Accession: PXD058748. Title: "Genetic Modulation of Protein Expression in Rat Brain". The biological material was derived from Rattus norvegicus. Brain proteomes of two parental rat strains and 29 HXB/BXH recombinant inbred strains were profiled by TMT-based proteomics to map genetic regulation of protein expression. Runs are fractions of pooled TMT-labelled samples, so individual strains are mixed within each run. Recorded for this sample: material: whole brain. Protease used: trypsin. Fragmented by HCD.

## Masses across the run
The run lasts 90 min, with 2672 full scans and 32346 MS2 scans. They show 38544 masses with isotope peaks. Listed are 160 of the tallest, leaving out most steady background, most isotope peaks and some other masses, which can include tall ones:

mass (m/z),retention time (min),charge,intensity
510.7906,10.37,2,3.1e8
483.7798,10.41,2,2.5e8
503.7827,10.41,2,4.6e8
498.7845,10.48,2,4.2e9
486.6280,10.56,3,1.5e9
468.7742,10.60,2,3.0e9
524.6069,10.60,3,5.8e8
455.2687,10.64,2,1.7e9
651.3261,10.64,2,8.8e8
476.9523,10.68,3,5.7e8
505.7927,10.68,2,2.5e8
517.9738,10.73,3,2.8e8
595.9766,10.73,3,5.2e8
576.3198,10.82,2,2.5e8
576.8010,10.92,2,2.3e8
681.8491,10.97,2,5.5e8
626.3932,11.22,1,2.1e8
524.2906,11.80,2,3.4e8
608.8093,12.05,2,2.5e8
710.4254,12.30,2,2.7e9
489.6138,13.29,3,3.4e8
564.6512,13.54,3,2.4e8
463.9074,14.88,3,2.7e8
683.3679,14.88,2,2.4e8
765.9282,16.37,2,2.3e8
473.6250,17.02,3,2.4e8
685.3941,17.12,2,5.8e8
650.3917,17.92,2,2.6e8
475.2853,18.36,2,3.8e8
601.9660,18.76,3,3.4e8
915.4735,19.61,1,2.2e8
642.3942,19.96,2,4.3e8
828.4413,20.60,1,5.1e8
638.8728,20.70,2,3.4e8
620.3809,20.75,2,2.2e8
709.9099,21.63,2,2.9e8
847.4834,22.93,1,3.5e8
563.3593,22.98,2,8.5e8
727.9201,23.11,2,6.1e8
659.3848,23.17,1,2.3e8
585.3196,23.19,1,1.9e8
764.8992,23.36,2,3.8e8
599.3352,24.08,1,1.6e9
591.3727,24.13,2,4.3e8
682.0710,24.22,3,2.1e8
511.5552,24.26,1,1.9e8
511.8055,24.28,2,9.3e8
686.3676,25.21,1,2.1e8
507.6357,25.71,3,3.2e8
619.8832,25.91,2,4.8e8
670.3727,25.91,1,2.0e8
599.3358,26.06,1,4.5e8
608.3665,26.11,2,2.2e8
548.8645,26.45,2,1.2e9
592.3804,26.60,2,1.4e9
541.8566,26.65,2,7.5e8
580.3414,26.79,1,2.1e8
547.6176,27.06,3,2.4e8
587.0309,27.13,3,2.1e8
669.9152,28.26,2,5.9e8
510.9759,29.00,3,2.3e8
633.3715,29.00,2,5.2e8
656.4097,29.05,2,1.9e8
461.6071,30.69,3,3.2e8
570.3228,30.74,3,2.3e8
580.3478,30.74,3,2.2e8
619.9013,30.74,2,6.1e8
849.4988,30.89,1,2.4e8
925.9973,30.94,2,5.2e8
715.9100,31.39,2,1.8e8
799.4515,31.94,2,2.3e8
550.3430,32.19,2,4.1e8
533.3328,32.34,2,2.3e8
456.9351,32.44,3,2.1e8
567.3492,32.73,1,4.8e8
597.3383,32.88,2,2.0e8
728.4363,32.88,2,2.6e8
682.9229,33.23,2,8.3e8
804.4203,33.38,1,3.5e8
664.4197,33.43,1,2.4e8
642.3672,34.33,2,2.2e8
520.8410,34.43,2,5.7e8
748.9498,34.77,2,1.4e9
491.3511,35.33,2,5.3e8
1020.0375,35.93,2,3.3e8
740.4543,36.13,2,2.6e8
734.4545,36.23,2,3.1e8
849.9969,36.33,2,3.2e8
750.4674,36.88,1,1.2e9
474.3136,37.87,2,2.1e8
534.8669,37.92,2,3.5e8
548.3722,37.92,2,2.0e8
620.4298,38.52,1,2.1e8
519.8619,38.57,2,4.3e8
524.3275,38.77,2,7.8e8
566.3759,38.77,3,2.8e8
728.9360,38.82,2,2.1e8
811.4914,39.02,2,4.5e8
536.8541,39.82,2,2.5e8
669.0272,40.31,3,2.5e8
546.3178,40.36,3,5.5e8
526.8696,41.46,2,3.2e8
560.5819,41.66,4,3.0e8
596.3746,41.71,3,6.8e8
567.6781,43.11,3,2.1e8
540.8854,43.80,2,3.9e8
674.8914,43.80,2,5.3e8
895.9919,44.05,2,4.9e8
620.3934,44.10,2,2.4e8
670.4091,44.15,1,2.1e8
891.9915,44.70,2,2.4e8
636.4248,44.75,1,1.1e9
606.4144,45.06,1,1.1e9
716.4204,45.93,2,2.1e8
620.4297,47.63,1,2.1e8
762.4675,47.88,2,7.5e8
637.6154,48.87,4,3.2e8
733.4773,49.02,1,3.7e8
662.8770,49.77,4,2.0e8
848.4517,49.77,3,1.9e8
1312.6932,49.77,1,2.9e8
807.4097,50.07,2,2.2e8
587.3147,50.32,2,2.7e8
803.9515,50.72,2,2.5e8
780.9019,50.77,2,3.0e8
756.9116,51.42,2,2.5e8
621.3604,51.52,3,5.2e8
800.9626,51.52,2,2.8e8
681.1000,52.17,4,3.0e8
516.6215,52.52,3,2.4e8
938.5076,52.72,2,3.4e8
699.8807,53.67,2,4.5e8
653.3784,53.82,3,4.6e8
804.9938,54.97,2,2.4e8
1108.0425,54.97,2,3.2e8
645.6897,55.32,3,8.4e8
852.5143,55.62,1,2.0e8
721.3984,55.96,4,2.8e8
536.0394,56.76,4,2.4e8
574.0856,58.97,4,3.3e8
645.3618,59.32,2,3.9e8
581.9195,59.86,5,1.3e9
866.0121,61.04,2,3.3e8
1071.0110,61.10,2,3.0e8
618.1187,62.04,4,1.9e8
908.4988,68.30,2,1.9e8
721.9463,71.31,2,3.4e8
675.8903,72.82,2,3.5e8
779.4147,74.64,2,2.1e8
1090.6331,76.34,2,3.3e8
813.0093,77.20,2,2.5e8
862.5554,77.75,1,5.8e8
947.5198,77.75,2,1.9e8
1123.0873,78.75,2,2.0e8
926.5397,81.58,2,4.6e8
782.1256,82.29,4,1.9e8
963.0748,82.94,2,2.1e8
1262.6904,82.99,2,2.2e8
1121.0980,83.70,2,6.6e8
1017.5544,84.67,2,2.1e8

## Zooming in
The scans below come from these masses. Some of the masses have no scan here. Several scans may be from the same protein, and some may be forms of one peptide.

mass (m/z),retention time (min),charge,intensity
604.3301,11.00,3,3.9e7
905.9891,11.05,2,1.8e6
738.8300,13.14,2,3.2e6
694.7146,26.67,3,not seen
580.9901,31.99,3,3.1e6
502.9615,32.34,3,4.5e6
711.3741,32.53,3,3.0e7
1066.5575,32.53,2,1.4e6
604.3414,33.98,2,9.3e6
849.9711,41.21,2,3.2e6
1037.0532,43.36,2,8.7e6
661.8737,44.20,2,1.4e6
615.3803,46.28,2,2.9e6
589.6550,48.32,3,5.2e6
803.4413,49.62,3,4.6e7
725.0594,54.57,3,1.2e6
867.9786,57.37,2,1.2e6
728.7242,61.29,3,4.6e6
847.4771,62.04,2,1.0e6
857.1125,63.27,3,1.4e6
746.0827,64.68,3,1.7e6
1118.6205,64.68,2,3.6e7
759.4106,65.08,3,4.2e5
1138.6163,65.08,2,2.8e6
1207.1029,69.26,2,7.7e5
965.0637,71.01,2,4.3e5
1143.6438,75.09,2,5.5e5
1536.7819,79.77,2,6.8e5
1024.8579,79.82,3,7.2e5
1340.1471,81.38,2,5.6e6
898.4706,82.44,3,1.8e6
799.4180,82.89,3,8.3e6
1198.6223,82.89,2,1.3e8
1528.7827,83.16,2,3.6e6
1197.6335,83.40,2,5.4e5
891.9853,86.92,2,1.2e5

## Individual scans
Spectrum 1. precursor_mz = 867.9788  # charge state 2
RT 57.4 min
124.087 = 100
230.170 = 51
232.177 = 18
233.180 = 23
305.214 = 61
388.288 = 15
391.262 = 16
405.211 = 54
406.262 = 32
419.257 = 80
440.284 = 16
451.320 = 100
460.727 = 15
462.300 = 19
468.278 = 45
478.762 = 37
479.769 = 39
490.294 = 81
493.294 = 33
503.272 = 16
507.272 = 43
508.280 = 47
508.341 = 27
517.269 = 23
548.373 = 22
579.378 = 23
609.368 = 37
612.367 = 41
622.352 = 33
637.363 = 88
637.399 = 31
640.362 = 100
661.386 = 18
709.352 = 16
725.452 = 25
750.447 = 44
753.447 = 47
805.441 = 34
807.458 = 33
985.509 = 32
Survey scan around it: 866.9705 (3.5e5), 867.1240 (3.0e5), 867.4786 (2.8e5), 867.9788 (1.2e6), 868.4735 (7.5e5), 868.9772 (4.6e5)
Candidate: (+304.21)-NAFISC(+57.02)TWK(+304.21) (0.99)
From: Exocyst complex component 1 (Exoc1, A0A8I5ZLJ5)
Identified fragments: {"451.320": "y1", "637.363": "b3", "490.294": "b2", "419.257": "b1", "305.214": "whole tag", "750.447": "b4", "609.368": "a3", "985.509": "y5", "637.399": "y2", "462.300": "a2", "391.262": "a1"}

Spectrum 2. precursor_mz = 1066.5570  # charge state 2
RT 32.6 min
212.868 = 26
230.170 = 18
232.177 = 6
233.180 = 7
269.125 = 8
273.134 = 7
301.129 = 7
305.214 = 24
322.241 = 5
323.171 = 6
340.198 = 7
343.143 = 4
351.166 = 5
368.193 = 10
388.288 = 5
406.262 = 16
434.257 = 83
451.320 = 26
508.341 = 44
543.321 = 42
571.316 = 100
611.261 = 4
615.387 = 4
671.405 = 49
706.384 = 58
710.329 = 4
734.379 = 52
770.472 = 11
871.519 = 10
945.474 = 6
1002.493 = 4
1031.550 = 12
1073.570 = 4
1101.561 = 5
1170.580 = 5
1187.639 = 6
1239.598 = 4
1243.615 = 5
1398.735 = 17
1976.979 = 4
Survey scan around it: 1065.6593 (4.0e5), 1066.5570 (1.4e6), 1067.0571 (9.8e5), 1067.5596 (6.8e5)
Candidate: (+304.21)-EHYPNGVC(+57.02)TVYGK(+304.21) (0.99)
From: F-actin-capping protein subunit alpha-2 (Capza2, Q3T1K5)
Identified fragments: {"571.316": "b2", "434.257": "b1", "706.384": "a3", "734.379": "b3", "671.405": "y3", "508.341": "y2", "543.321": "a2", "451.320": "y1", "305.214": "whole tag", "1398.735": "y10", "406.262": "a1", "1031.550": "y6", "770.472": "y4", "368.193": "internal PNGV", "871.519": "y5", "269.125": "internal PNG", "273.134": "internal HY-CO", "301.129": "internal HY", "1187.639": "y8", "945.474": "b5", "1101.561": "b7", "1073.570": "a7", "1002.493": "b6"}

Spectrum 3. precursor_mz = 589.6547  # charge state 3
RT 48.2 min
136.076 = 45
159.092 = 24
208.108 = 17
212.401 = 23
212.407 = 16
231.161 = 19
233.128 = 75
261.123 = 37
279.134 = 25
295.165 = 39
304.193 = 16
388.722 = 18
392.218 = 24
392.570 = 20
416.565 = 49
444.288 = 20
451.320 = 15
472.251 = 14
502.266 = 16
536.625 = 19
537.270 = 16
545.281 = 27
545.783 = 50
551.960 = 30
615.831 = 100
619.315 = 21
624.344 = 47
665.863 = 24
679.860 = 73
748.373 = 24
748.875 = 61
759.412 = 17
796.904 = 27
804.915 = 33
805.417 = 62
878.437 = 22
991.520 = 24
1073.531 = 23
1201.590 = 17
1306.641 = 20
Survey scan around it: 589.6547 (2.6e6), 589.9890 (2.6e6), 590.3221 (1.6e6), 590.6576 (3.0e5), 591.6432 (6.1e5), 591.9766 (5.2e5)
Candidate: (+304.21)-RWELSRDQPYL (0.99)
From: NADH dehydrogenase [ubiquinone] 1 alpha subcomplex subunit 7 (Ndufa7, F7FE81)
Identified fragments: {"615.831": "b7-NH3^2+", "679.860": "b8-NH3^2+", "624.344": "b7^2+", "136.076": "Imm-Y", "295.165": "y2", "991.520": "y8", "392.218": "y3", "159.092": "Imm-W", "878.437": "y7", "1306.641": "y10", "231.161": "b1^2+", "388.722": "b3^2+", "759.412": "b3-NH3", "502.266": "y4-H2O", "472.251": "internal LSRD"}

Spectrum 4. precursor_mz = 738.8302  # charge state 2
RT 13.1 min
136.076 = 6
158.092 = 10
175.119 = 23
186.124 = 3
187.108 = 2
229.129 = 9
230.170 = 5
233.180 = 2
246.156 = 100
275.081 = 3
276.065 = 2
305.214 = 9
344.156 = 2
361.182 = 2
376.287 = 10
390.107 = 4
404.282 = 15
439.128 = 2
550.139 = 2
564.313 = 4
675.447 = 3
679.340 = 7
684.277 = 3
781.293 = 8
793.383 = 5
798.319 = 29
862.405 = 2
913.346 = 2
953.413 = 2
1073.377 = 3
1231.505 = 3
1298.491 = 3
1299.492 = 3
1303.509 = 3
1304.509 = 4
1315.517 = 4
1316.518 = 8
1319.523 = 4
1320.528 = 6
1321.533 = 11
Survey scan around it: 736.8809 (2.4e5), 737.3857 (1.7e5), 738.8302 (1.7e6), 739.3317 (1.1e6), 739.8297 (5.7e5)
Candidate: (+304.21)-VC(+57.02)DNC(+57.02)YDAR (0.99)
From: Zinc finger FYVE domain-containing protein 1 (Zfyve1, D4A3T4)
Identified fragments: {"246.156": "y2", "798.319": "y6", "175.119": "y1", "404.282": "b1", "158.092": "y1-NH3", "376.287": "a1", "229.129": "y2-NH3", "305.214": "whole tag", "781.293": "y6-NH3", "679.340": "b3", "136.076": "Imm-Y", "793.383": "b4", "564.313": "b2", "390.107": "internal C(+57.02)DN", "275.081": "internal NC(+57.02)", "1231.505": "b7", "1073.377": "y8", "684.277": "y5", "913.346": "y7", "361.182": "y3", "276.065": "internal C(+57.02)D", "439.128": "internal C(+57.02)YD", "953.413": "b5", "550.139": "internal C(+57.02)DNC(+57.02)", "344.156": "y3-NH3"}

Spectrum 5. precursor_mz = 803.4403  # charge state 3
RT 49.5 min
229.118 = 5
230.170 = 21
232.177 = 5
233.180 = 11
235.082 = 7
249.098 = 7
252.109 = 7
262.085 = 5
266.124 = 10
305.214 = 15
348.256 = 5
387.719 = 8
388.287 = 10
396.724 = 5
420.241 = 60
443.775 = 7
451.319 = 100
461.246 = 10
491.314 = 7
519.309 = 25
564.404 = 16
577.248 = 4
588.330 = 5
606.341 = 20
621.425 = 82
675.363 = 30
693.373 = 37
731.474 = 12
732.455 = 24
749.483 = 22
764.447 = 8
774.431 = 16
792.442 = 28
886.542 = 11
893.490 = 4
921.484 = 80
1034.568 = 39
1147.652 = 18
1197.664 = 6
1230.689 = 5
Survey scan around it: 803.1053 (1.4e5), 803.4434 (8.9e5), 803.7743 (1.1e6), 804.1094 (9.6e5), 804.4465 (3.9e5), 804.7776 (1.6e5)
Candidate: (+304.21)-DVSSVELLM(+15.99)NNHQGIK(+304.21) (0.99)
From: Spectrin beta chain (Sptbn1, A6JQC5)
Identified fragments: {"451.319": "y1", "621.425": "y3", "921.484": "b6", "420.241": "b1", "1034.568": "b7", "693.373": "b4", "675.363": "b4-H2O", "792.442": "b5", "519.309": "b2", "732.455": "y4-NH3", "749.483": "y4", "606.341": "b3", "1147.652": "b8", "564.404": "y2", "774.431": "b5-H2O", "305.214": "whole tag", "731.474": "y4-H2O", "886.542": "y5", "266.124": "internal HQ", "764.447": "a5", "443.775": "y5^2+", "252.109": "internal NH", "491.314": "a2", "1197.664": "y8-CH4SO", "1230.689": "b9-CH4SO", "229.118": "internal VE", "588.330": "b3-H2O", "262.085": "internal M(+15.99)N", "893.490": "a6"}

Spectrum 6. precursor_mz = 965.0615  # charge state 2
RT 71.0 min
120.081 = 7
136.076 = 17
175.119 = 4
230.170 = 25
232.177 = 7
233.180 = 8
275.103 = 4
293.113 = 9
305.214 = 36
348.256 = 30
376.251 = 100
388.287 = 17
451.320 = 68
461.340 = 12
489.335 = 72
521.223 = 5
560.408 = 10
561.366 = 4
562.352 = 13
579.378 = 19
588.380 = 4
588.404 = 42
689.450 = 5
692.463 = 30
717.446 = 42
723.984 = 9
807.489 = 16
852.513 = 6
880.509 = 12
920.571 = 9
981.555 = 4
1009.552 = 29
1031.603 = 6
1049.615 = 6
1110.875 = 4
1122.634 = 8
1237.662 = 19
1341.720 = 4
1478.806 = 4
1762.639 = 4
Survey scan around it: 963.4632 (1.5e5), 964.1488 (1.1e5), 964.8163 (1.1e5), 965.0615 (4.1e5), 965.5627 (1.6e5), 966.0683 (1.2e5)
Candidate: (+304.21)-ALVEYEIDLQK(+304.21) (0.99)
From: Poly [ADP-ribose] polymerase 1 (Parp1, P27008)
Identified fragments: {"376.251": "b1", "489.335": "b2", "451.320": "y1", "588.404": "b3", "717.446": "b4", "305.214": "whole tag", "348.256": "a1", "692.463": "y3", "1009.552": "b6", "1237.662": "b8", "579.378": "y2", "136.076": "Imm-Y", "807.489": "y4", "562.352": "y2-NH3", "461.340": "a2", "880.509": "b5", "560.408": "a3", "293.113": "internal EY", "920.571": "y5", "1122.634": "b7", "852.513": "a5", "1049.615": "y6", "1031.603": "y6-H2O", "689.450": "a4", "521.223": "internal VEYE", "275.103": "internal EY-H2O", "981.555": "a6", "561.366": "y2-H2O", "1341.720": "y8", "1478.806": "b10"}

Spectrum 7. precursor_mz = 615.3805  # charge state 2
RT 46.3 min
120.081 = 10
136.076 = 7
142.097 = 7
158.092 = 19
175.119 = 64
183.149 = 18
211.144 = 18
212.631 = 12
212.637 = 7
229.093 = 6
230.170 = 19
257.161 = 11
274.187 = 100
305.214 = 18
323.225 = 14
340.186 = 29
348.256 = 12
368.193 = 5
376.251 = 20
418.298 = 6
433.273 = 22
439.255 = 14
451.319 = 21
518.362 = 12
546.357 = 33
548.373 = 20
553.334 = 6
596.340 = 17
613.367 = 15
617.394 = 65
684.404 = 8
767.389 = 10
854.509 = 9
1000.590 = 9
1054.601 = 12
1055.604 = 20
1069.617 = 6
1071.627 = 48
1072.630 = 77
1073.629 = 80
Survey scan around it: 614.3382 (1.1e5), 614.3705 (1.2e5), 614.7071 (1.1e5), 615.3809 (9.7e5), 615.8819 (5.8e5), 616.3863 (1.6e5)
Candidate: (+304.21)-AGLAPLEVR (0.99)
From: Filamin B (Flnb, A0A0G2JXT8)
Identified fragments: {"274.187": "y2", "617.394": "b4", "175.119": "y1", "546.357": "b3", "340.186": "internal PLE", "433.273": "b2", "376.251": "b1", "158.092": "y1-NH3", "183.149": "internal PL-CO", "305.214": "whole tag", "211.144": "internal PL", "596.340": "y5-NH3", "613.367": "y5", "439.255": "internal PLEV", "348.256": "a1", "518.362": "a3", "257.161": "y2-NH3", "854.509": "y8", "684.404": "y6"}

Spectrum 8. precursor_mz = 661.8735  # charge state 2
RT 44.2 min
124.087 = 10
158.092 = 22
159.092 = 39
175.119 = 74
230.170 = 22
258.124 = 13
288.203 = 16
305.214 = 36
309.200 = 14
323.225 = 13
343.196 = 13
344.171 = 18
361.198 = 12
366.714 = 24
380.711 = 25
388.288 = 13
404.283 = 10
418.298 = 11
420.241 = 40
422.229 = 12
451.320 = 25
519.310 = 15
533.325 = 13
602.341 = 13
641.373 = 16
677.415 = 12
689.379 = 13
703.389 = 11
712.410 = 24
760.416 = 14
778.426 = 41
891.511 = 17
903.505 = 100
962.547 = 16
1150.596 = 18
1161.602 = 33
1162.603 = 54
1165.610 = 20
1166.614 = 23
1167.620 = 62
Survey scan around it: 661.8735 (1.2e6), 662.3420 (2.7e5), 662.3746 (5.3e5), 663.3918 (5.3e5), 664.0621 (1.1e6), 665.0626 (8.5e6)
Candidate: (+304.21)-DVTTGIAWR (0.99)
From: GATOR2 complex protein WDR24 (Wdr24, A0A8I6AND7)
Identified fragments: {"903.505": "y8", "175.119": "y1", "778.426": "b5", "420.241": "b1", "159.092": "Imm-W", "305.214": "whole tag", "158.092": "y1-NH3", "344.171": "y2-NH3", "891.511": "b6", "962.547": "b7", "519.310": "b2", "760.416": "b5-H2O", "343.196": "y6-H2O^2+", "258.124": "internal AW", "602.341": "y5", "361.198": "y2", "703.389": "y6"}

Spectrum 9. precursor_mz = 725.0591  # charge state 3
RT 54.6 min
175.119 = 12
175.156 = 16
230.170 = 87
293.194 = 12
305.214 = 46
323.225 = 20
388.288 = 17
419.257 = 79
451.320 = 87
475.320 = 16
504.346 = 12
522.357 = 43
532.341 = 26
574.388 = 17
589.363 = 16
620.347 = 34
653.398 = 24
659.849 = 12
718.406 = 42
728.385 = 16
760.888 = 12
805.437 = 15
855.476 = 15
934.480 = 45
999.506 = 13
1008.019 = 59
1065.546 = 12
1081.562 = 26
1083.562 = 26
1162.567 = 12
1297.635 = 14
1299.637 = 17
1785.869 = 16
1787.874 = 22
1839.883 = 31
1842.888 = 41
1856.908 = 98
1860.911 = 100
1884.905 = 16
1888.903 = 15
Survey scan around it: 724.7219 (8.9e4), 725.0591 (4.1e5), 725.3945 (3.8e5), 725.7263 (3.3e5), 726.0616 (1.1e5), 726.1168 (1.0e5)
Candidate: (+304.21)-NLGESEIRDAMMAK(+304.21) (0.99)
From: 26S proteasome non-ATPase regulatory subunit 6 (Psmd6, Q6PCT9)
Identified fragments: {"451.320": "y1", "419.257": "b1", "305.214": "whole tag", "934.480": "b6", "522.357": "y2", "718.406": "b4", "620.347": "y8^2+", "532.341": "b2", "653.398": "y3", "589.363": "b3", "728.385": "y10^2+", "805.437": "b5", "855.476": "y5", "659.849": "b9^2+", "760.888": "b11^2+", "504.346": "a2"}

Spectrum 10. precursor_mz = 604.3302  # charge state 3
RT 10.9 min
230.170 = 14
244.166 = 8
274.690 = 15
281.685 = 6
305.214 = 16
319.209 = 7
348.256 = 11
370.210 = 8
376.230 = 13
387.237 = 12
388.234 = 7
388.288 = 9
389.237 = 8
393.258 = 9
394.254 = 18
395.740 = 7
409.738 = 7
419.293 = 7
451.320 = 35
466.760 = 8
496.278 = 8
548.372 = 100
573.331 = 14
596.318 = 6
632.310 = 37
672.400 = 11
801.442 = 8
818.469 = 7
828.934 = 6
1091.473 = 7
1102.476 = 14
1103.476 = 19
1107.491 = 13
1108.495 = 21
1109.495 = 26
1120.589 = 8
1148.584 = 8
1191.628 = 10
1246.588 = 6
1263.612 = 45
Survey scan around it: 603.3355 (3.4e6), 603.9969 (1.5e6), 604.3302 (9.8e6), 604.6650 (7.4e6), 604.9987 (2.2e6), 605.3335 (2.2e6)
Candidate: (+304.21)-REVENSEDPK(+304.21) (0.99)
From: Vinculin (Vcl, P85972)
Identified fragments: {"548.372": "y2", "1263.612": "b8", "632.310": "b8^2+", "451.320": "y1", "305.214": "whole tag", "274.690": "y2^2+", "573.331": "b2-NH3", "672.400": "b3-NH3", "1120.589": "a7", "1148.584": "b7", "801.442": "b4-NH3", "466.760": "b5^2+", "409.738": "b4^2+", "818.469": "b4", "1246.588": "b8-NH3"}

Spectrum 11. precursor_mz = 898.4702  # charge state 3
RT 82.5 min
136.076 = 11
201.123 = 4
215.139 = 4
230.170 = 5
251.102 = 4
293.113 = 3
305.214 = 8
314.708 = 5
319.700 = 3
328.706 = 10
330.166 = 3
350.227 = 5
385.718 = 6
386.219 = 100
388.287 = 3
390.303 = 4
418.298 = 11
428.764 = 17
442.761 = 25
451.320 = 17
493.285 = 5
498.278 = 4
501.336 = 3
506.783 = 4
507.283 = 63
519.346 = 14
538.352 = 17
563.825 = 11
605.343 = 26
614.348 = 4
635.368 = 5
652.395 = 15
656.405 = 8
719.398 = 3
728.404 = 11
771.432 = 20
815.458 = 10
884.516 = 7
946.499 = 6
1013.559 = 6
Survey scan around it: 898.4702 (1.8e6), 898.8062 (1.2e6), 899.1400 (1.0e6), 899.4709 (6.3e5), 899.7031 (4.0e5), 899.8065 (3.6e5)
Candidate: (+304.21)-LTHDIELTLDYEMYNSK(+304.21) (0.99)
From: Transferrin receptor protein 1 (Tfrc, Q99376)
Identified fragments: {"386.219": "b4^2+", "507.283": "b6^2+", "605.343": "b8-H2O^2+", "442.761": "b5^2+", "771.432": "b4", "451.320": "y1", "538.352": "y2", "652.395": "y3", "519.346": "b2", "418.298": "b1", "563.825": "b7^2+", "136.076": "Imm-Y", "728.404": "b10^2+", "815.458": "y4", "328.706": "b3^2+", "305.214": "whole tag", "656.405": "b3", "884.516": "b5", "1013.559": "b6", "946.499": "y5", "635.368": "y3-NH3", "215.139": "internal LT", "498.278": "b6-H2O^2+", "390.303": "a1", "614.348": "b8^2+", "293.113": "internal YE", "719.398": "b10-H2O^2+", "501.336": "b2-H2O", "319.700": "b3-H2O^2+", "330.166": "internal TLD"}

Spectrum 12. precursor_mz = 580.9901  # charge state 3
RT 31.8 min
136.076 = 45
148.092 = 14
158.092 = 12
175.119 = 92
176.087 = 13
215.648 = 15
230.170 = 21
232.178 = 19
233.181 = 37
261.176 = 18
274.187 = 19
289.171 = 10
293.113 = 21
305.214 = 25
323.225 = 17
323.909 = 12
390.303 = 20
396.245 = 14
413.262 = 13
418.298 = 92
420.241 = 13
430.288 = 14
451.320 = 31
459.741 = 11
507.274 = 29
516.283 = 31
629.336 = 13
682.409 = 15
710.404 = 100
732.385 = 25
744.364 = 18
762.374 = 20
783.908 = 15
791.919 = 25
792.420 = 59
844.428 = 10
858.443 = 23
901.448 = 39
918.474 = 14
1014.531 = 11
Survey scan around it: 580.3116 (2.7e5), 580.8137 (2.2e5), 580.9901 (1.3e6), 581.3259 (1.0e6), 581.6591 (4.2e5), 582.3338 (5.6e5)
Candidate: (+304.21)-LYEIGGGTSEVRR (0.90)
From: Isovaleryl-CoA dehydrogenase, mitochondrial (Ivd, P12007)
Identified fragments: {"710.404": "b3", "175.119": "y1", "418.298": "b1", "136.076": "Imm-Y", "901.448": "y9-NH3", "516.283": "y10^2+", "507.274": "y10-H2O^2+", "305.214": "whole tag", "293.113": "internal YE", "390.303": "a1", "215.648": "y3^2+", "682.409": "a3", "430.288": "y3", "918.474": "y9", "629.336": "y5-NH3", "413.262": "y3-NH3", "158.092": "y1-NH3", "459.741": "y9^2+", "1014.531": "y10-NH3", "844.428": "y8-NH3"}

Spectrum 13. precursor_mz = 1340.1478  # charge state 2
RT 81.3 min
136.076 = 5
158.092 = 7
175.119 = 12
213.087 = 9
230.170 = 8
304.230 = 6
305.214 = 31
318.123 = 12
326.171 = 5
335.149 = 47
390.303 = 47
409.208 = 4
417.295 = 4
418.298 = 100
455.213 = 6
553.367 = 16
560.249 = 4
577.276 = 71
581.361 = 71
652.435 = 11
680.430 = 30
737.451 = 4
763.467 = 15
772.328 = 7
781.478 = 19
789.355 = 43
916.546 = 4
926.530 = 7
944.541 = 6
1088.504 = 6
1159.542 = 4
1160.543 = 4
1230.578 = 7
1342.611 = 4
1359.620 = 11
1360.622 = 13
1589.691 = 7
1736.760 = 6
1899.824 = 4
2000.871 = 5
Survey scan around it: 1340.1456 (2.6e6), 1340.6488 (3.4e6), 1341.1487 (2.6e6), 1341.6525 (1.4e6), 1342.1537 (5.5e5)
Candidate: (+304.21)-LYVTYFGGDEAAGLEPDLEC(+57.02)R (0.99)
From: Alanine--tRNA ligase, cytoplasmic (Aars1, P50475)
Identified fragments: {"418.298": "b1", "577.276": "y4", "581.361": "b2", "335.149": "y2", "390.303": "a1", "789.355": "y6", "305.214": "whole tag", "680.430": "b3", "781.478": "b4", "553.367": "a2", "763.467": "b4-H2O", "1360.622": "y12 isotope", "175.119": "y1", "318.123": "y2-NH3", "652.435": "a3", "1359.620": "y12", "213.087": "internal PD", "1230.578": "y11", "772.328": "y6-NH3", "158.092": "y1-NH3", "926.530": "b5-H2O", "455.213": "internal LEPD", "944.541": "b5", "1088.504": "y9", "326.171": "internal PDL", "136.076": "Imm-Y", "1160.543": "y10 isotope", "1159.542": "y10", "916.546": "a5", "560.249": "y4-NH3"}

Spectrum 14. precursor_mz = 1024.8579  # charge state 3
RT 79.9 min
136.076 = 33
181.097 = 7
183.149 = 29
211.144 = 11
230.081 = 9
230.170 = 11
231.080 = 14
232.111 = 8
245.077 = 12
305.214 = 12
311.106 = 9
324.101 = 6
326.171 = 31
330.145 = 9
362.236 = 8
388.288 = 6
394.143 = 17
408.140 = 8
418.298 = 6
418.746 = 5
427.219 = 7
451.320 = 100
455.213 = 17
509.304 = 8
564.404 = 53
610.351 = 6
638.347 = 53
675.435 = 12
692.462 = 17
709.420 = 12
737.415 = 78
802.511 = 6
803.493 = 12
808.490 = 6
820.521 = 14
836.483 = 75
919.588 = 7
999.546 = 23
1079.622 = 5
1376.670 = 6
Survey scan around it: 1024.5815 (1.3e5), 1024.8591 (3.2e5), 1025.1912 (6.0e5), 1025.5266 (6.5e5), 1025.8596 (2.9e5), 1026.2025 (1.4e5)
Candidate: (+304.21)-GFEVVYM(+15.99)TEPIDEYC(+57.02)VQQLK(+304.21) (0.99)
From: Heat shock protein HSP 90-beta (Hsp90ab1, P34058)
Identified fragments: {"451.320": "y1", "737.415": "b4", "836.483": "b5", "638.347": "b3", "564.404": "y2", "136.076": "Imm-Y", "326.171": "internal PID", "183.149": "internal PI-CO", "999.546": "b6", "692.462": "y3", "455.213": "internal EPID", "820.521": "y4", "675.435": "y3-NH3", "245.077": "internal DE", "305.214": "whole tag", "803.493": "y4-NH3", "709.420": "a4", "211.144": "internal PI", "311.106": "internal YM(+15.99)", "509.304": "b2", "362.236": "b1", "408.140": "internal DEY", "919.588": "y5", "802.511": "y4-H2O", "610.351": "a3", "1376.670": "b9", "808.490": "a5", "324.101": "internal YC(+57.02)", "1079.622": "y6"}

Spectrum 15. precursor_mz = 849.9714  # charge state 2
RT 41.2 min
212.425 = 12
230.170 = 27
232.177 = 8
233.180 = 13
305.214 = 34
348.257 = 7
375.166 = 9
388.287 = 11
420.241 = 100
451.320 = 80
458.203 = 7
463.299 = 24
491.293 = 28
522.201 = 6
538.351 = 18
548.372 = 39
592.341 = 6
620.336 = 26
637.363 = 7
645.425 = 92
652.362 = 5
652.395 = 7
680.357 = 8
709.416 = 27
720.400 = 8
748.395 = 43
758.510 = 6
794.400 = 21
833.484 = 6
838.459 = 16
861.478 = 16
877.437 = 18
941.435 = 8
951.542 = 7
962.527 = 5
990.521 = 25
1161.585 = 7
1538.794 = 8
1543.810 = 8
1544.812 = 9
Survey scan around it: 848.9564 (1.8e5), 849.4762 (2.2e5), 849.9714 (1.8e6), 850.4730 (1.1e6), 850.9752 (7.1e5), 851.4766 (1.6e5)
Candidate: (+304.21)-WEQIEGNSK(+304.21) (0.99)
From: Polypeptide N-acetylgalactosaminyltransferase (Galnt2, D3ZFD2)
Identified fragments: {"451.320": "y1", "748.395": "b3", "305.214": "whole tag", "491.293": "b1", "709.416": "y4", "620.336": "b2", "990.521": "b5", "463.299": "a1", "538.351": "y2", "838.459": "y5", "861.478": "b4", "720.400": "a3", "652.395": "y3", "951.542": "y6", "1161.585": "b7", "833.484": "a4", "592.341": "a2", "962.527": "a5"}

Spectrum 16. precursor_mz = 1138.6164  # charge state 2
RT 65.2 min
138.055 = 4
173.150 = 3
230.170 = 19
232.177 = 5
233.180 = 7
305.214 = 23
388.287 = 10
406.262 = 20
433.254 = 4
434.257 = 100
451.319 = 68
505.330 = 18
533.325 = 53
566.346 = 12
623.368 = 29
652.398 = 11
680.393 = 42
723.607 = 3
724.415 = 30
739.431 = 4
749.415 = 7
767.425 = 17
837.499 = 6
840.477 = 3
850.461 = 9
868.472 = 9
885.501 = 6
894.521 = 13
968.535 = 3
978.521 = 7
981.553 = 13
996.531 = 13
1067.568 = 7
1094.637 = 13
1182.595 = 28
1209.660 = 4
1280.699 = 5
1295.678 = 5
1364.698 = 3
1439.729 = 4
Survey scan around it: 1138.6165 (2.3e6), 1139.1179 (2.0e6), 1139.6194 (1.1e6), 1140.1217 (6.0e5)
Candidate: (+304.21)-EVFSTQADLSGITGDK(+304.21) (0.99)
From: Serine protease inhibitor A3N (Serpina3n, P09006)
Identified fragments: {"434.257": "b1", "451.319": "y1", "533.325": "b2", "680.393": "b3", "724.415": "y4", "623.368": "y3", "1182.595": "b8", "305.214": "whole tag", "406.262": "a1", "505.330": "a2", "767.425": "b4", "996.531": "b6", "894.521": "y6", "981.553": "y7", "1094.637": "y8", "566.346": "y2", "652.398": "a3", "850.461": "b5-H2O", "868.472": "b5", "1067.568": "b7", "749.415": "b4-H2O", "978.521": "b6-H2O", "837.499": "y5", "1280.699": "y10", "1295.678": "b9", "739.431": "a4", "1209.660": "y9", "1439.729": "b11", "968.535": "a6", "1364.698": "b10-H2O", "840.477": "a5"}

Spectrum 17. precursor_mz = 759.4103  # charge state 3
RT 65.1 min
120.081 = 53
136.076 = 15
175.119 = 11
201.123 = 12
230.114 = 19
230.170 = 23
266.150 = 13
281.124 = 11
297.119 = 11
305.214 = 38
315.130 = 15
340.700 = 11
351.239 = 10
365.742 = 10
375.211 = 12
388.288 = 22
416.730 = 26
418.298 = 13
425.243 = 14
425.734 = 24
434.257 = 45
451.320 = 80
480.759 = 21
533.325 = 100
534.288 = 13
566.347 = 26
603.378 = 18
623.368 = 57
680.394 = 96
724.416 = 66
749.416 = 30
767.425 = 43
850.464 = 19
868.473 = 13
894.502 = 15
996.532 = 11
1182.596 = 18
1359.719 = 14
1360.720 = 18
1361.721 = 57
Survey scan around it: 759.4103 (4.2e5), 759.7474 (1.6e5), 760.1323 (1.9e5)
Same neutral mass as scan 16, in a different charge state and at about the same time. Shared peaks include scan 16's b4, b5, b6, b8, y1, y2, y3 and y4.
Candidate: (+304.21)-EVFSTQADLSGITGDK(+304.21) (0.99)
From: Serine protease inhibitor A3N (Serpina3n, P09006)
Identified fragments: {"533.325": "b2", "680.394": "b3", "451.320": "y1", "724.416": "y4", "623.368": "y3", "120.081": "Imm-F", "434.257": "b1", "767.425": "b4", "305.214": "whole tag", "749.416": "b4-H2O", "566.347": "y2", "230.114": "internal TQ", "850.464": "b5-H2O", "1182.596": "b8", "315.130": "internal QAD", "868.473": "b5", "201.123": "internal LS", "996.532": "b6"}

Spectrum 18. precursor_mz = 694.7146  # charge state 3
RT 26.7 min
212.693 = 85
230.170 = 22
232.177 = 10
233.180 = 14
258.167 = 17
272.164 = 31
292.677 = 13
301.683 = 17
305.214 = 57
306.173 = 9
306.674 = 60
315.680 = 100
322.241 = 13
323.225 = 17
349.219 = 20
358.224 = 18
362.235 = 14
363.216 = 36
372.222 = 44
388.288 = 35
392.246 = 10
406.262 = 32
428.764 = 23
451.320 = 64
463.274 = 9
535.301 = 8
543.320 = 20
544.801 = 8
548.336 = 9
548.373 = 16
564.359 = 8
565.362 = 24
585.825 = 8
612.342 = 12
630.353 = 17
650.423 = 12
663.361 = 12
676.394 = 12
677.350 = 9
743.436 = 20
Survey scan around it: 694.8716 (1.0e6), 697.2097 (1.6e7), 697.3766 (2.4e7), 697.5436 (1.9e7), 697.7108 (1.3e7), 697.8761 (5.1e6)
Candidate: (+304.21)-THSLLSSGTAEENK(+304.21) (0.99)
From: WD repeat domain, phosphoinositide interacting 1 (Wipi1, A0A8L2Q1U4)
Identified fragments: {"315.680": "b3^2+", "451.320": "y1", "306.674": "b3-H2O^2+", "305.214": "whole tag", "372.222": "b4^2+", "363.216": "b4-H2O^2+", "406.262": "b1", "272.164": "b2^2+", "565.362": "y2", "428.764": "b5^2+", "543.320": "b2", "743.436": "b4", "630.353": "b3", "676.394": "y3-H2O", "612.342": "b3-H2O", "548.336": "y2-NH3", "463.274": "b6-H2O^2+", "535.301": "b8-H2O^2+", "585.825": "b9-H2O^2+"}

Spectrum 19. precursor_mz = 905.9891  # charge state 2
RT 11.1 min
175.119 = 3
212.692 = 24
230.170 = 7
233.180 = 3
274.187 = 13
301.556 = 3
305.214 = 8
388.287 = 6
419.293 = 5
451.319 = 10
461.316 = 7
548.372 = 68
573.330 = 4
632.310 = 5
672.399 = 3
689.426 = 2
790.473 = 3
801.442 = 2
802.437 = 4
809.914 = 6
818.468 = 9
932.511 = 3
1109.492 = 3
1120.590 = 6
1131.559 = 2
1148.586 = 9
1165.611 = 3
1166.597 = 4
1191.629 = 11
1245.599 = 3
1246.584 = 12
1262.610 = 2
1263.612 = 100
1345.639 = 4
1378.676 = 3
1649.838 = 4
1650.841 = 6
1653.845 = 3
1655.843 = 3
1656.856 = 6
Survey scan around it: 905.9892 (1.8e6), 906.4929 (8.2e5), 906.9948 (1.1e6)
Same neutral mass as scan 10, in a different charge state and at about the same time. Recurring here: scan 10's b4, b7, b8, b8^2+, y1 and y2.
Candidate: (+304.21)-REVENSEDPK(+304.21) (0.99)
From: Vinculin (Vcl, P85972)
Identified fragments: {"1263.612": "b8", "548.372": "y2", "1246.584": "b8-NH3", "451.319": "y1", "818.468": "b4", "1148.586": "b7", "305.214": "whole tag", "461.316": "b1", "1120.590": "a7", "632.310": "b8^2+", "573.330": "b2-NH3", "1245.599": "b8-H2O", "932.511": "b5", "790.473": "a4", "672.399": "b3-NH3", "689.426": "b3", "801.442": "b4-NH3", "1131.559": "b7-NH3"}

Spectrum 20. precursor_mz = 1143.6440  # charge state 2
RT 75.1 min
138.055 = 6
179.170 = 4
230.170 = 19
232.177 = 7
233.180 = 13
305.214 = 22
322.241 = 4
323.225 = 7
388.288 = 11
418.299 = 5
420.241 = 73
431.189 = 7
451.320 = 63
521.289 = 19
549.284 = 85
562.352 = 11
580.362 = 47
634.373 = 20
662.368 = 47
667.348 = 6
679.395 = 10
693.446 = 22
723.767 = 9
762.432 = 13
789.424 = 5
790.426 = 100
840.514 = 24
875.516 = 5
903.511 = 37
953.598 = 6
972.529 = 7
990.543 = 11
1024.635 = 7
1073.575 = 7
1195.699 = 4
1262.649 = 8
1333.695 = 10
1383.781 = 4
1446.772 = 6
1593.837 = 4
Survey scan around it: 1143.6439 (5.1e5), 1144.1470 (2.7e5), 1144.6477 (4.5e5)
Candidate: (+304.21)-DEIQISTGNALFIEK(+304.21) (0.99)
From: Serine protease inhibitor A3N (Serpina3n, P09006)
Identified fragments: {"790.426": "b4", "549.284": "b2", "420.241": "b1", "451.320": "y1", "580.362": "y2", "662.368": "b3", "903.511": "b5", "840.514": "y4", "305.214": "whole tag", "693.446": "y3", "634.373": "a3", "521.289": "a2", "762.432": "a4", "990.543": "b6", "562.352": "y2-H2O", "1333.695": "b10", "1262.649": "b9", "972.529": "b6-H2O", "1024.635": "y6", "1073.575": "b7-H2O", "953.598": "y5", "1446.772": "b11", "875.516": "a5", "1195.699": "y8", "1593.837": "b12", "1383.781": "y10"}

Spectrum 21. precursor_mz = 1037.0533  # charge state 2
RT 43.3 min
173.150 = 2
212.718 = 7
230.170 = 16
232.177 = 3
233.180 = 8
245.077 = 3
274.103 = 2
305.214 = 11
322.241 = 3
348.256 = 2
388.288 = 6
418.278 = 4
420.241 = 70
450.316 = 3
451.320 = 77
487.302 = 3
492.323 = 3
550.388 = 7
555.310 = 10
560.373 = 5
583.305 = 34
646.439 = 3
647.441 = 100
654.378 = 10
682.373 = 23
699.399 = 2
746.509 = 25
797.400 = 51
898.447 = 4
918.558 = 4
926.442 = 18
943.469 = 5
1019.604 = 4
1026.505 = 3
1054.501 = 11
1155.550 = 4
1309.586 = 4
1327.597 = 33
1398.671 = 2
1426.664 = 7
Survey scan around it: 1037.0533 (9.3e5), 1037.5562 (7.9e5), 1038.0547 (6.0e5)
Candidate: (+304.21)-DYVDEQTGDVPVK(+304.21) (0.99)
From: Syndetin (Vps50, F1LSG8)
Identified fragments: {"647.441": "y3", "451.320": "y1", "420.241": "b1", "797.400": "b4", "583.305": "b2", "1327.597": "b9", "746.509": "y4", "682.373": "b3", "926.442": "b5", "1054.501": "b6", "305.214": "whole tag", "654.378": "a3", "555.310": "a2", "1426.664": "b10", "550.388": "y2", "918.558": "y6", "1309.586": "b9-H2O", "1019.604": "y7", "1155.550": "b7", "898.447": "a5", "245.077": "internal DE", "1026.505": "a6", "274.103": "internal TGD", "1398.671": "a10"}

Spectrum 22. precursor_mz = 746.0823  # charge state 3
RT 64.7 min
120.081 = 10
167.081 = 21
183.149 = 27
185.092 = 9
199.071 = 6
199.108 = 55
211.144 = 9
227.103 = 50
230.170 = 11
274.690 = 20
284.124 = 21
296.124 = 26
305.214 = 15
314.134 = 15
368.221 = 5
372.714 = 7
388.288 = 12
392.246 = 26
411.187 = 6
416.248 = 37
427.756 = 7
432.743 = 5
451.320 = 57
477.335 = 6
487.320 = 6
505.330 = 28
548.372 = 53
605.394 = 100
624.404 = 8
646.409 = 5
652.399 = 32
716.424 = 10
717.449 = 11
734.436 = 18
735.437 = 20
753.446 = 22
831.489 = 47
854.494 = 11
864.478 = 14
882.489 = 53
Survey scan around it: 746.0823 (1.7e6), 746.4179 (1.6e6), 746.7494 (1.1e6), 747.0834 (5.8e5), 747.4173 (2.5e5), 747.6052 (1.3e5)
Candidate: (+304.21)-SLFTEPSEPLPEGPK(+304.21) (0.99)
From: Probable proton-coupled zinc antiporter SLC30A3 (Slc30a3, Q6QIX3)
Identified fragments: {"605.394": "y3", "451.320": "y1", "199.108": "internal EP-CO", "548.372": "y2", "882.489": "b5", "227.103": "internal EP", "831.489": "y5", "416.248": "y5^2+", "652.399": "b3", "505.330": "b2", "183.149": "internal PL-CO", "392.246": "b1", "296.124": "internal EPS-H2O", "753.446": "b4", "167.081": "internal PS-H2O", "284.124": "internal PEG", "735.437": "b4-H2O", "274.690": "y2^2+", "734.436": "y4", "314.134": "internal EPS", "305.214": "whole tag", "864.478": "b5-H2O", "854.494": "a5", "120.081": "Imm-F", "716.424": "y4-H2O", "211.144": "internal PL", "185.092": "internal PS", "624.404": "a3", "411.187": "internal PSEP", "487.320": "b2-H2O", "477.335": "a2"}

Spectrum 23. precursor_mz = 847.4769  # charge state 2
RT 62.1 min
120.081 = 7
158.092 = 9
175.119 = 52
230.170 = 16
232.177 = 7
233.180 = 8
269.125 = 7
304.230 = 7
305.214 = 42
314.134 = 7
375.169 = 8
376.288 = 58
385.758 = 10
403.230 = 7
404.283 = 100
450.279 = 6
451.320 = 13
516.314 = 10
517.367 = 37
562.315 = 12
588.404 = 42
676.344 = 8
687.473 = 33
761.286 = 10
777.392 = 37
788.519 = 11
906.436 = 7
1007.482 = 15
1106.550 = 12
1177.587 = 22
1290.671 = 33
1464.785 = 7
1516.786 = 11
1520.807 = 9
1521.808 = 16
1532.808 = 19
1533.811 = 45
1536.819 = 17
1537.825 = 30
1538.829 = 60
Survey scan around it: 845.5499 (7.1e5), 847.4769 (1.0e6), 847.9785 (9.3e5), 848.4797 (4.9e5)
Candidate: (+304.21)-VLAVTETC(+57.02)LVER (0.99)
From: DnaJ heat shock protein family (Hsp40) member C13 (Dnajc13, A0A8I6AFJ7)
Identified fragments: {"404.283": "b1", "376.288": "a1", "175.119": "y1", "305.214": "whole tag", "588.404": "b3", "777.392": "y6", "517.367": "b2", "1290.671": "y11", "687.473": "b4", "1177.587": "y10", "1007.482": "y8", "1106.550": "y9", "788.519": "b5", "516.314": "y4", "158.092": "y1-NH3", "375.169": "internal TC(+57.02)L", "676.344": "y5", "906.436": "y7", "403.230": "y3"}

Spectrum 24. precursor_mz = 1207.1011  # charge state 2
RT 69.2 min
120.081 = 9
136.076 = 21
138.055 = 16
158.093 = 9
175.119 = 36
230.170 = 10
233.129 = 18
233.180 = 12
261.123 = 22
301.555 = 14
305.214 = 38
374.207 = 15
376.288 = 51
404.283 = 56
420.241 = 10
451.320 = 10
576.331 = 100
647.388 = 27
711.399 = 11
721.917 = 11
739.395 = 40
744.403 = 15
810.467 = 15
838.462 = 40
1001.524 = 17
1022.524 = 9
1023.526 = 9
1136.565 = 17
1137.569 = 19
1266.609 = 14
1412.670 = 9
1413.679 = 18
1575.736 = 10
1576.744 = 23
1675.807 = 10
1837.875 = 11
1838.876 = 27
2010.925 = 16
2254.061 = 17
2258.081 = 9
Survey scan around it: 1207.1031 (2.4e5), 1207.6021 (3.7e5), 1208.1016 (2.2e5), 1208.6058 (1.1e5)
Candidate: (+304.21)-VGDYVYFENSSSNPYLVR (0.99)
From: Metastasis-associated gene family, member 2 (Mta2, B2GV01)
Identified fragments: {"576.331": "b3", "404.283": "b1", "376.288": "a1", "739.395": "b4", "838.462": "b5", "305.214": "whole tag", "175.119": "y1", "647.388": "y5", "261.123": "internal PY", "136.076": "Imm-Y", "1137.569": "y10 isotope", "233.129": "internal PY-CO", "1136.565": "y10", "1001.524": "b6", "744.403": "y6-NH3", "374.207": "internal PYL", "810.467": "a5", "1837.875": "y15", "711.399": "a4", "1575.736": "y13", "1412.670": "y12", "1023.526": "y9 isotope", "120.081": "Imm-F", "158.093": "y1-NH3", "1022.524": "y9"}

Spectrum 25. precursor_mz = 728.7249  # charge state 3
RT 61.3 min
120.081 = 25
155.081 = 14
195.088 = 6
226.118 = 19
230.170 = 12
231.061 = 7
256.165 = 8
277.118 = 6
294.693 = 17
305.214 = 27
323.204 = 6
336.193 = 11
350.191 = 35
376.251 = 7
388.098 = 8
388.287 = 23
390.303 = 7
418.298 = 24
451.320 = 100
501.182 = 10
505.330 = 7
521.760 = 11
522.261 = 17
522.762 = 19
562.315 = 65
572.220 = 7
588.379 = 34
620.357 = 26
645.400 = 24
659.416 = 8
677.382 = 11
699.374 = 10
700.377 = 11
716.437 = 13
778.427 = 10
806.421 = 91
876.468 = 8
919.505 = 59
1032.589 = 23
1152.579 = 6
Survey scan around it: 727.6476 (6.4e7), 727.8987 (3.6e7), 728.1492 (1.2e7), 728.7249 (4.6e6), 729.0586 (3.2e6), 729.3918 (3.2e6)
Candidate: (+304.21)-LSDGELLFEC(+57.02)AGHK(+304.21) (0.99)
From: Angio-associated, migratory cell protein (Aamp, G3V7V2)
Identified fragments: {"451.320": "y1", "806.421": "b5", "919.505": "b6", "588.379": "y2", "305.214": "whole tag", "620.357": "b3", "120.081": "Imm-F", "645.400": "y3", "418.298": "b1", "1032.589": "b7", "294.693": "y2^2+", "716.437": "y4", "677.382": "b4", "778.427": "a5", "876.468": "y5", "390.303": "a1", "505.330": "b2", "277.118": "internal FE", "1152.579": "y7", "323.204": "y3^2+", "195.088": "internal GH"}

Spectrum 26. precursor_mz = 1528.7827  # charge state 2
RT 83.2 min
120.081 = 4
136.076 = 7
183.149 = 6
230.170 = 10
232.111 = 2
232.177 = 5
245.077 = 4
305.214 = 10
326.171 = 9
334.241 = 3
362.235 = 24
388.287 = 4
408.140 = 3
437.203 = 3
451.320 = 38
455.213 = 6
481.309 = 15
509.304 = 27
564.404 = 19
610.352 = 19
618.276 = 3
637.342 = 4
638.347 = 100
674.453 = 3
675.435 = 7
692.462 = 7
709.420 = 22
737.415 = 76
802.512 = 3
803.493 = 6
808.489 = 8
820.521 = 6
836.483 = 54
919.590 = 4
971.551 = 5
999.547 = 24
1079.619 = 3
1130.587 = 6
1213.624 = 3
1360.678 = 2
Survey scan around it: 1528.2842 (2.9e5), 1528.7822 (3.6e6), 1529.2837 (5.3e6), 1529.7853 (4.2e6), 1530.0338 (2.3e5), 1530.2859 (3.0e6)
Relative to scan 14, the neutral mass is about 16.00 Da lighter. The peaks in common include that scan's b5, b6, y1, y2, y3, y4, y5 and y6. Shifted by that mass: scan 14's b9 to 1360.678.
Candidate: (+304.21)-GFEVVYMTEPIDEYC(+57.02)VQQLK(+304.21) (0.99)
From: Heat shock protein HSP 90-beta (Hsp90ab1, P34058)
Identified fragments: {"638.347": "b3", "737.415": "b4", "836.483": "b5", "451.320": "y1", "509.304": "b2", "362.235": "b1", "999.547": "b6", "709.420": "a4", "564.404": "y2", "610.352": "a3", "481.309": "a2", "305.214": "whole tag", "326.171": "internal PID", "808.489": "a5", "692.462": "y3", "136.076": "Imm-Y", "675.435": "y3-NH3", "1130.587": "b7", "803.493": "y4-NH3", "455.213": "internal EPID", "820.521": "y4", "971.551": "a6", "120.081": "Imm-F", "245.077": "internal DE", "919.590": "y5", "1213.624": "b8-H2O", "802.512": "y4-H2O", "1079.619": "y6", "674.453": "y3-H2O", "334.241": "a1", "618.276": "internal PIDEY", "408.140": "internal DEY", "1360.678": "b9"}

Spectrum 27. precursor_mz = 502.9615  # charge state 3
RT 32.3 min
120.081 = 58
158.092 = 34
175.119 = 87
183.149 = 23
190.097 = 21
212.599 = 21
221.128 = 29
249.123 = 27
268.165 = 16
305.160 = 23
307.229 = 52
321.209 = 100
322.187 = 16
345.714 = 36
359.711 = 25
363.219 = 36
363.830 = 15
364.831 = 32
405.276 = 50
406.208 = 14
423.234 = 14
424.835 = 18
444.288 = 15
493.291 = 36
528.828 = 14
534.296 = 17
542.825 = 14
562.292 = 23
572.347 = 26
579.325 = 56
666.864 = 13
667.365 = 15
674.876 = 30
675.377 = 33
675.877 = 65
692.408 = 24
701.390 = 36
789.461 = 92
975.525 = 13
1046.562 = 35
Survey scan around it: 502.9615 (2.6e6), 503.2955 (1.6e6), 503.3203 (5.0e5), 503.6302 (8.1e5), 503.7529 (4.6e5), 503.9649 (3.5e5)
Candidate: (+304.21)-RAGEPLGVTFR (0.99)
From: Protein associated with LIN7 2, MAGUK p55 family member (Pals2, B5DFE0)
Identified fragments: {"789.461": "y7", "175.119": "y1", "120.081": "Imm-F", "579.325": "y5", "701.390": "b4-NH3", "493.291": "b7^2+", "1046.562": "y10", "158.092": "y1-NH3", "675.377": "y6-NH3", "221.128": "internal TF-CO", "249.123": "internal TF", "572.347": "b3-NH3", "359.711": "b4^2+", "692.408": "y6", "305.160": "y2-NH3", "268.165": "internal PLG", "322.187": "y2", "423.234": "y3", "406.208": "y3-NH3", "542.825": "b8^2+", "975.525": "y9"}

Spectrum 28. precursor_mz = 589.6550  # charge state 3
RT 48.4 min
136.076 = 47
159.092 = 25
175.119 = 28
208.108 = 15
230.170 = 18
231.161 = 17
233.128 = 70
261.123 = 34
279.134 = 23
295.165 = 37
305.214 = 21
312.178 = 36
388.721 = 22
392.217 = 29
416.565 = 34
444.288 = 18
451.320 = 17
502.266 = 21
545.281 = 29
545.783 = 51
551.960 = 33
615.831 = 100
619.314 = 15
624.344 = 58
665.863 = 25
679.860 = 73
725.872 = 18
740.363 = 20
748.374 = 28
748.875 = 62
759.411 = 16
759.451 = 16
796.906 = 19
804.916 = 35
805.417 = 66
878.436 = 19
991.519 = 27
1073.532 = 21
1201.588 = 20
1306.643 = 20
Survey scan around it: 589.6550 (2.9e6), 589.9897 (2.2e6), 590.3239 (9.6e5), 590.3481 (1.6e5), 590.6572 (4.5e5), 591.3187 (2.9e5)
The same precursor as scan 3 and at about the same time. The peaks in common include scan 3's b1^2+, b3^2+, b7^2+, y2, y3, y7, y8 and y10.
Candidate: (+304.21)-RWELSRDQPYL (0.99)
From: NADH dehydrogenase [ubiquinone] 1 alpha subcomplex subunit 7 (Ndufa7, F7FE81)
Identified fragments: {"615.831": "b7-NH3^2+", "679.860": "b8-NH3^2+", "624.344": "b7^2+", "136.076": "Imm-Y", "295.165": "y2", "392.217": "y3", "991.519": "y8", "159.092": "Imm-W", "388.721": "b3^2+", "502.266": "y4-H2O", "305.214": "whole tag", "1306.643": "y10", "878.436": "y7", "231.161": "b1^2+", "759.411": "b3-NH3"}

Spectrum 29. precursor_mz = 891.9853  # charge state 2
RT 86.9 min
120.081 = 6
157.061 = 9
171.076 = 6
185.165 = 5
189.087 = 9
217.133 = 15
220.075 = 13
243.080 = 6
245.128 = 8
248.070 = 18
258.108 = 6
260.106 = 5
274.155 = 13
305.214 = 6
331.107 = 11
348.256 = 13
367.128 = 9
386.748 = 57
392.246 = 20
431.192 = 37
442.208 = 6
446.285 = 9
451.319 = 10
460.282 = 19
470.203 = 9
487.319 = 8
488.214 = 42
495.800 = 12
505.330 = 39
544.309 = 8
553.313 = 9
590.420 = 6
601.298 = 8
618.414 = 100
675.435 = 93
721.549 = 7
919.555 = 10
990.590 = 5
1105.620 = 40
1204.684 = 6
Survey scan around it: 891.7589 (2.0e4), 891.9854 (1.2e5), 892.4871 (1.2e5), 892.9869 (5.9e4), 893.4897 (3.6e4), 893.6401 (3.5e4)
Candidate: (+304.21)-SLLGPFADVLVC(+57.02)ST (0.99)
From: Protein O-linked-mannose beta-1,4-N-acetylglucosaminyltransferase 2 (Pomgnt2, Q5NDF0)
Identified fragments: {"618.414": "b3", "675.435": "b4", "1105.620": "b8", "505.330": "b2", "431.192": "internal PFAD", "392.246": "b1", "248.070": "internal C(+57.02)S", "217.133": "internal PF-CO", "220.075": "internal C(+57.02)S-CO", "919.555": "b6", "367.128": "y3", "189.087": "y2-H2O", "245.128": "internal PF", "487.319": "b2-H2O", "305.214": "whole tag", "120.081": "Imm-F", "590.420": "a3", "1204.684": "b9", "260.106": "internal VC(+57.02)", "990.590": "b7"}

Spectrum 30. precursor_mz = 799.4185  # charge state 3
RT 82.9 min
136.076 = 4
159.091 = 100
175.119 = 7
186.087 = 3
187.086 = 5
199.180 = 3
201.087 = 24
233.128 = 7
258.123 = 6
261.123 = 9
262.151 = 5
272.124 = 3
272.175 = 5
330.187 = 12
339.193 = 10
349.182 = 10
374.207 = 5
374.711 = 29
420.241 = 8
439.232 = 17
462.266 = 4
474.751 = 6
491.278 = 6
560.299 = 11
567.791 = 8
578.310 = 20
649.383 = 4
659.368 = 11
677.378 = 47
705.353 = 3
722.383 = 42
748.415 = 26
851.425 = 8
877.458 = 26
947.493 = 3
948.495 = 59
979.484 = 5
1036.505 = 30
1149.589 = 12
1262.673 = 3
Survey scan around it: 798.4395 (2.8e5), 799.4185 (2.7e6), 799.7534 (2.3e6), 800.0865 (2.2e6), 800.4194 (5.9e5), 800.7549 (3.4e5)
Candidate: (+304.21)-DASVAEAWLLGQEPYLSSR (0.99)
From: Spectrin beta chain (Sptbn1, A6JQC5)
Identified fragments: {"159.091": "Imm-W", "948.495": "b7", "677.378": "b4", "722.383": "y6", "1036.505": "y9", "877.458": "b6", "748.415": "b5", "201.087": "internal AE", "578.310": "b3", "1149.589": "y10", "560.299": "b3-H2O", "659.368": "b4-H2O", "349.182": "y3", "261.123": "internal PY", "420.241": "b1", "851.425": "y7", "233.128": "internal PY-CO", "175.119": "y1", "258.123": "internal AW", "491.278": "b2", "262.151": "y2", "979.484": "y8", "374.207": "internal PYL", "136.076": "Imm-Y", "649.383": "a4", "462.266": "y4", "272.124": "internal AEA", "705.353": "y6-NH3", "186.087": "internal GQ", "1262.673": "y11"}

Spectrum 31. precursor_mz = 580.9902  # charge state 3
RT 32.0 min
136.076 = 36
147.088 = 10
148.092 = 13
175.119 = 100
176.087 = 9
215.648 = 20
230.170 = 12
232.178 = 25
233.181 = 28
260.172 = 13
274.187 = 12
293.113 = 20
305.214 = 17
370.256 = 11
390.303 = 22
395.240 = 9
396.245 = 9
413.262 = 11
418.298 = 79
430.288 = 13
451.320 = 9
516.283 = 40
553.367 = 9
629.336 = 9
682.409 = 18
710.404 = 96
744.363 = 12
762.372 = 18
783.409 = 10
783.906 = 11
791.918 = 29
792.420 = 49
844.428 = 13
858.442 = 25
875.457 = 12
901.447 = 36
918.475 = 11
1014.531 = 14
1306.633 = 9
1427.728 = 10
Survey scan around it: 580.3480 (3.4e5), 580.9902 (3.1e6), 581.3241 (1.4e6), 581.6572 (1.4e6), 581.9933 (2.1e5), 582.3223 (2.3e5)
The same precursor as scan 12 and at about the same time. The peaks in common include scan 12's b1, b3, y1, y3, y3^2+, y9 and y10^2+.
Candidate: (+304.21)-LYEIGGGTSEVRR (0.90)
From: Isovaleryl-CoA dehydrogenase, mitochondrial (Ivd, P12007)
Identified fragments: {"175.119": "y1", "710.404": "b3", "418.298": "b1", "516.283": "y10^2+", "136.076": "Imm-Y", "901.447": "y9-NH3", "390.303": "a1", "215.648": "y3^2+", "293.113": "internal YE", "682.409": "a3", "305.214": "whole tag", "1014.531": "y10-NH3", "430.288": "y3", "844.428": "y8-NH3", "413.262": "y3-NH3", "918.475": "y9", "629.336": "y5-NH3", "1306.633": "y12-NH3", "553.367": "a2"}

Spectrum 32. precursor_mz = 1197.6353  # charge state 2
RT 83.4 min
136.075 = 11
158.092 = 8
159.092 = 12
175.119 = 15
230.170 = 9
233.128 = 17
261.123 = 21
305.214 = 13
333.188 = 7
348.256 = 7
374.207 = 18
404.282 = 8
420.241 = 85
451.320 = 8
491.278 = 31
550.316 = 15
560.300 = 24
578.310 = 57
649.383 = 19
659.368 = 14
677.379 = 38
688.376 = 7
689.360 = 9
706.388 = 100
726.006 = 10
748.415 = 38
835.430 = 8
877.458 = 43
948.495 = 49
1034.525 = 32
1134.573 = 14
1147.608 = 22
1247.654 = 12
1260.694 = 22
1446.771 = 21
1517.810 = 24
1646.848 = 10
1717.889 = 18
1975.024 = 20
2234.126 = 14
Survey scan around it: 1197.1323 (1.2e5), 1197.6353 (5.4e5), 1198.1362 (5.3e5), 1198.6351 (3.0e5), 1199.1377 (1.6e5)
Candidate: (+304.21)-DASVAEAWLIAQEPYLASR (0.99)
From: Spectrin beta chain (Sptb, A0A8I6AWM3)
Identified fragments: {"706.388": "y6", "420.241": "b1", "578.310": "b3", "948.495": "b7", "877.458": "b6", "748.415": "b5", "677.379": "b4", "1034.525": "y9", "491.278": "b2", "1517.810": "y13", "560.300": "b3-H2O", "1260.694": "y11", "1147.608": "y10", "261.123": "internal PY", "1446.771": "y12", "1975.024": "y18", "649.383": "a4", "374.207": "internal PYL", "1717.889": "y15", "233.128": "internal PY-CO", "175.119": "y1", "550.316": "a3", "1134.573": "b8", "659.368": "b4-H2O", "305.214": "whole tag", "159.092": "Imm-W", "1247.654": "b9", "136.075": "Imm-Y", "1646.848": "y14", "689.360": "y6-NH3", "835.430": "y7", "158.092": "y1-NH3", "333.188": "y3", "688.376": "y6-H2O"}

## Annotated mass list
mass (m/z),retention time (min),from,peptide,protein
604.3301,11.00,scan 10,(+304.21)-REVENSEDPK(+304.21),Vcl
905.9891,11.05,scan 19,(+304.21)-REVENSEDPK(+304.21),Vcl
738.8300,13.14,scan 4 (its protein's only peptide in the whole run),(+304.21)-VC(+57.02)DNC(+57.02)YDAR,Zfyve1 (rests on one peptide)
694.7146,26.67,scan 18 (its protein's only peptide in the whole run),(+304.21)-THSLLSSGTAEENK(+304.21),Wipi1 (rests on one peptide)
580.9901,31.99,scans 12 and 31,(+304.21)-LYEIGGGTSEVRR,Ivd
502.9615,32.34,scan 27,(+304.21)-RAGEPLGVTFR,Pals2
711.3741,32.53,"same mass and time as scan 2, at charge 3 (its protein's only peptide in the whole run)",(+304.21)-EHYPNGVC(+57.02)TVYGK(+304.21),Capza2 (rests on one peptide)
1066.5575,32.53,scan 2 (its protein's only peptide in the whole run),(+304.21)-EHYPNGVC(+57.02)TVYGK(+304.21),Capza2 (rests on one peptide)
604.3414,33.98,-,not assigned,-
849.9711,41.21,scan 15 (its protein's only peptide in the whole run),(+304.21)-WEQIEGNSK(+304.21),Galnt2 (rests on one peptide)
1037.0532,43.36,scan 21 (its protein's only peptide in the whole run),(+304.21)-DYVDEQTGDVPVK(+304.21),Vps50 (rests on one peptide)
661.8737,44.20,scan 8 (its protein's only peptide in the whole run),(+304.21)-DVTTGIAWR,Wdr24 (rests on one peptide)
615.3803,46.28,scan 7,(+304.21)-AGLAPLEVR,Flnb
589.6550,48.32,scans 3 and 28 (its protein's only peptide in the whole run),(+304.21)-RWELSRDQPYL,Ndufa7 (rests on one peptide)
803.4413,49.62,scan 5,(+304.21)-DVSSVELLM(+15.99)NNHQGIK(+304.21),Sptbn1
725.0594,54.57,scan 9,(+304.21)-NLGESEIRDAMMAK(+304.21),Psmd6
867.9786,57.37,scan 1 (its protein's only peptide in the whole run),(+304.21)-NAFISC(+57.02)TWK(+304.21),Exoc1 (rests on one peptide)
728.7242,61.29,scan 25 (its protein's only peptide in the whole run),(+304.21)-LSDGELLFEC(+57.02)AGHK(+304.21),Aamp (rests on one peptide)
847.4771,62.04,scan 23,(+304.21)-VLAVTETC(+57.02)LVER,Dnajc13
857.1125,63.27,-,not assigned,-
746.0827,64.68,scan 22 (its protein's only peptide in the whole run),(+304.21)-SLFTEPSEPLPEGPK(+304.21),Slc30a3 (rests on one peptide)
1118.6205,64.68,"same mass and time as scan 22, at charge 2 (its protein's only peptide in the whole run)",(+304.21)-SLFTEPSEPLPEGPK(+304.21),Slc30a3 (rests on one peptide)
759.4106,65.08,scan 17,(+304.21)-EVFSTQADLSGITGDK(+304.21),Serpina3n
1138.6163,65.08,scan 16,(+304.21)-EVFSTQADLSGITGDK(+304.21),Serpina3n
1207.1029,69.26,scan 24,(+304.21)-VGDYVYFENSSSNPYLVR,Mta2
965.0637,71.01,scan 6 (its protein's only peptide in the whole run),(+304.21)-ALVEYEIDLQK(+304.21),Parp1 (rests on one peptide)
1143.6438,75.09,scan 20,(+304.21)-DEIQISTGNALFIEK(+304.21),Serpina3n
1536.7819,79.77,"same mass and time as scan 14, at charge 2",(+304.21)-GFEVVYM(+15.99)TEPIDEYC(+57.02)VQQLK(+304.21),Hsp90ab1
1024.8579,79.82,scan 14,(+304.21)-GFEVVYM(+15.99)TEPIDEYC(+57.02)VQQLK(+304.21),Hsp90ab1
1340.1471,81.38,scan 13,(+304.21)-LYVTYFGGDEAAGLEPDLEC(+57.02)R,Aars1
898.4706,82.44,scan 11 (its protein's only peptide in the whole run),(+304.21)-LTHDIELTLDYEMYNSK(+304.21),Tfrc (rests on one peptide)
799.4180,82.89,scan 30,(+304.21)-DASVAEAWLLGQEPYLSSR,Sptbn1
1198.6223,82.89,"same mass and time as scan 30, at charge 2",(+304.21)-DASVAEAWLLGQEPYLSSR,Sptbn1
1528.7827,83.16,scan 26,(+304.21)-GFEVVYMTEPIDEYC(+57.02)VQQLK(+304.21),Hsp90ab1
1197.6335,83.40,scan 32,(+304.21)-DASVAEAWLIAQEPYLASR,Sptb
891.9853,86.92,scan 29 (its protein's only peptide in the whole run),(+304.21)-SLLGPFADVLVC(+57.02)ST,Pomgnt2 (rests on one peptide)

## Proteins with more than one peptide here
- Scans 5 and 30: 2 peptides of Spectrin beta chain (Sptbn1, A6JQC5). These scans cover residues 1942-1957 and 2025-2043 of its 2363 residues.
- Scans 16, 17 and 20: 2 peptides of Serine protease inhibitor A3N (Serpina3n, P09006). These scans cover residues 129-143 and 333-348 of its 418 residues.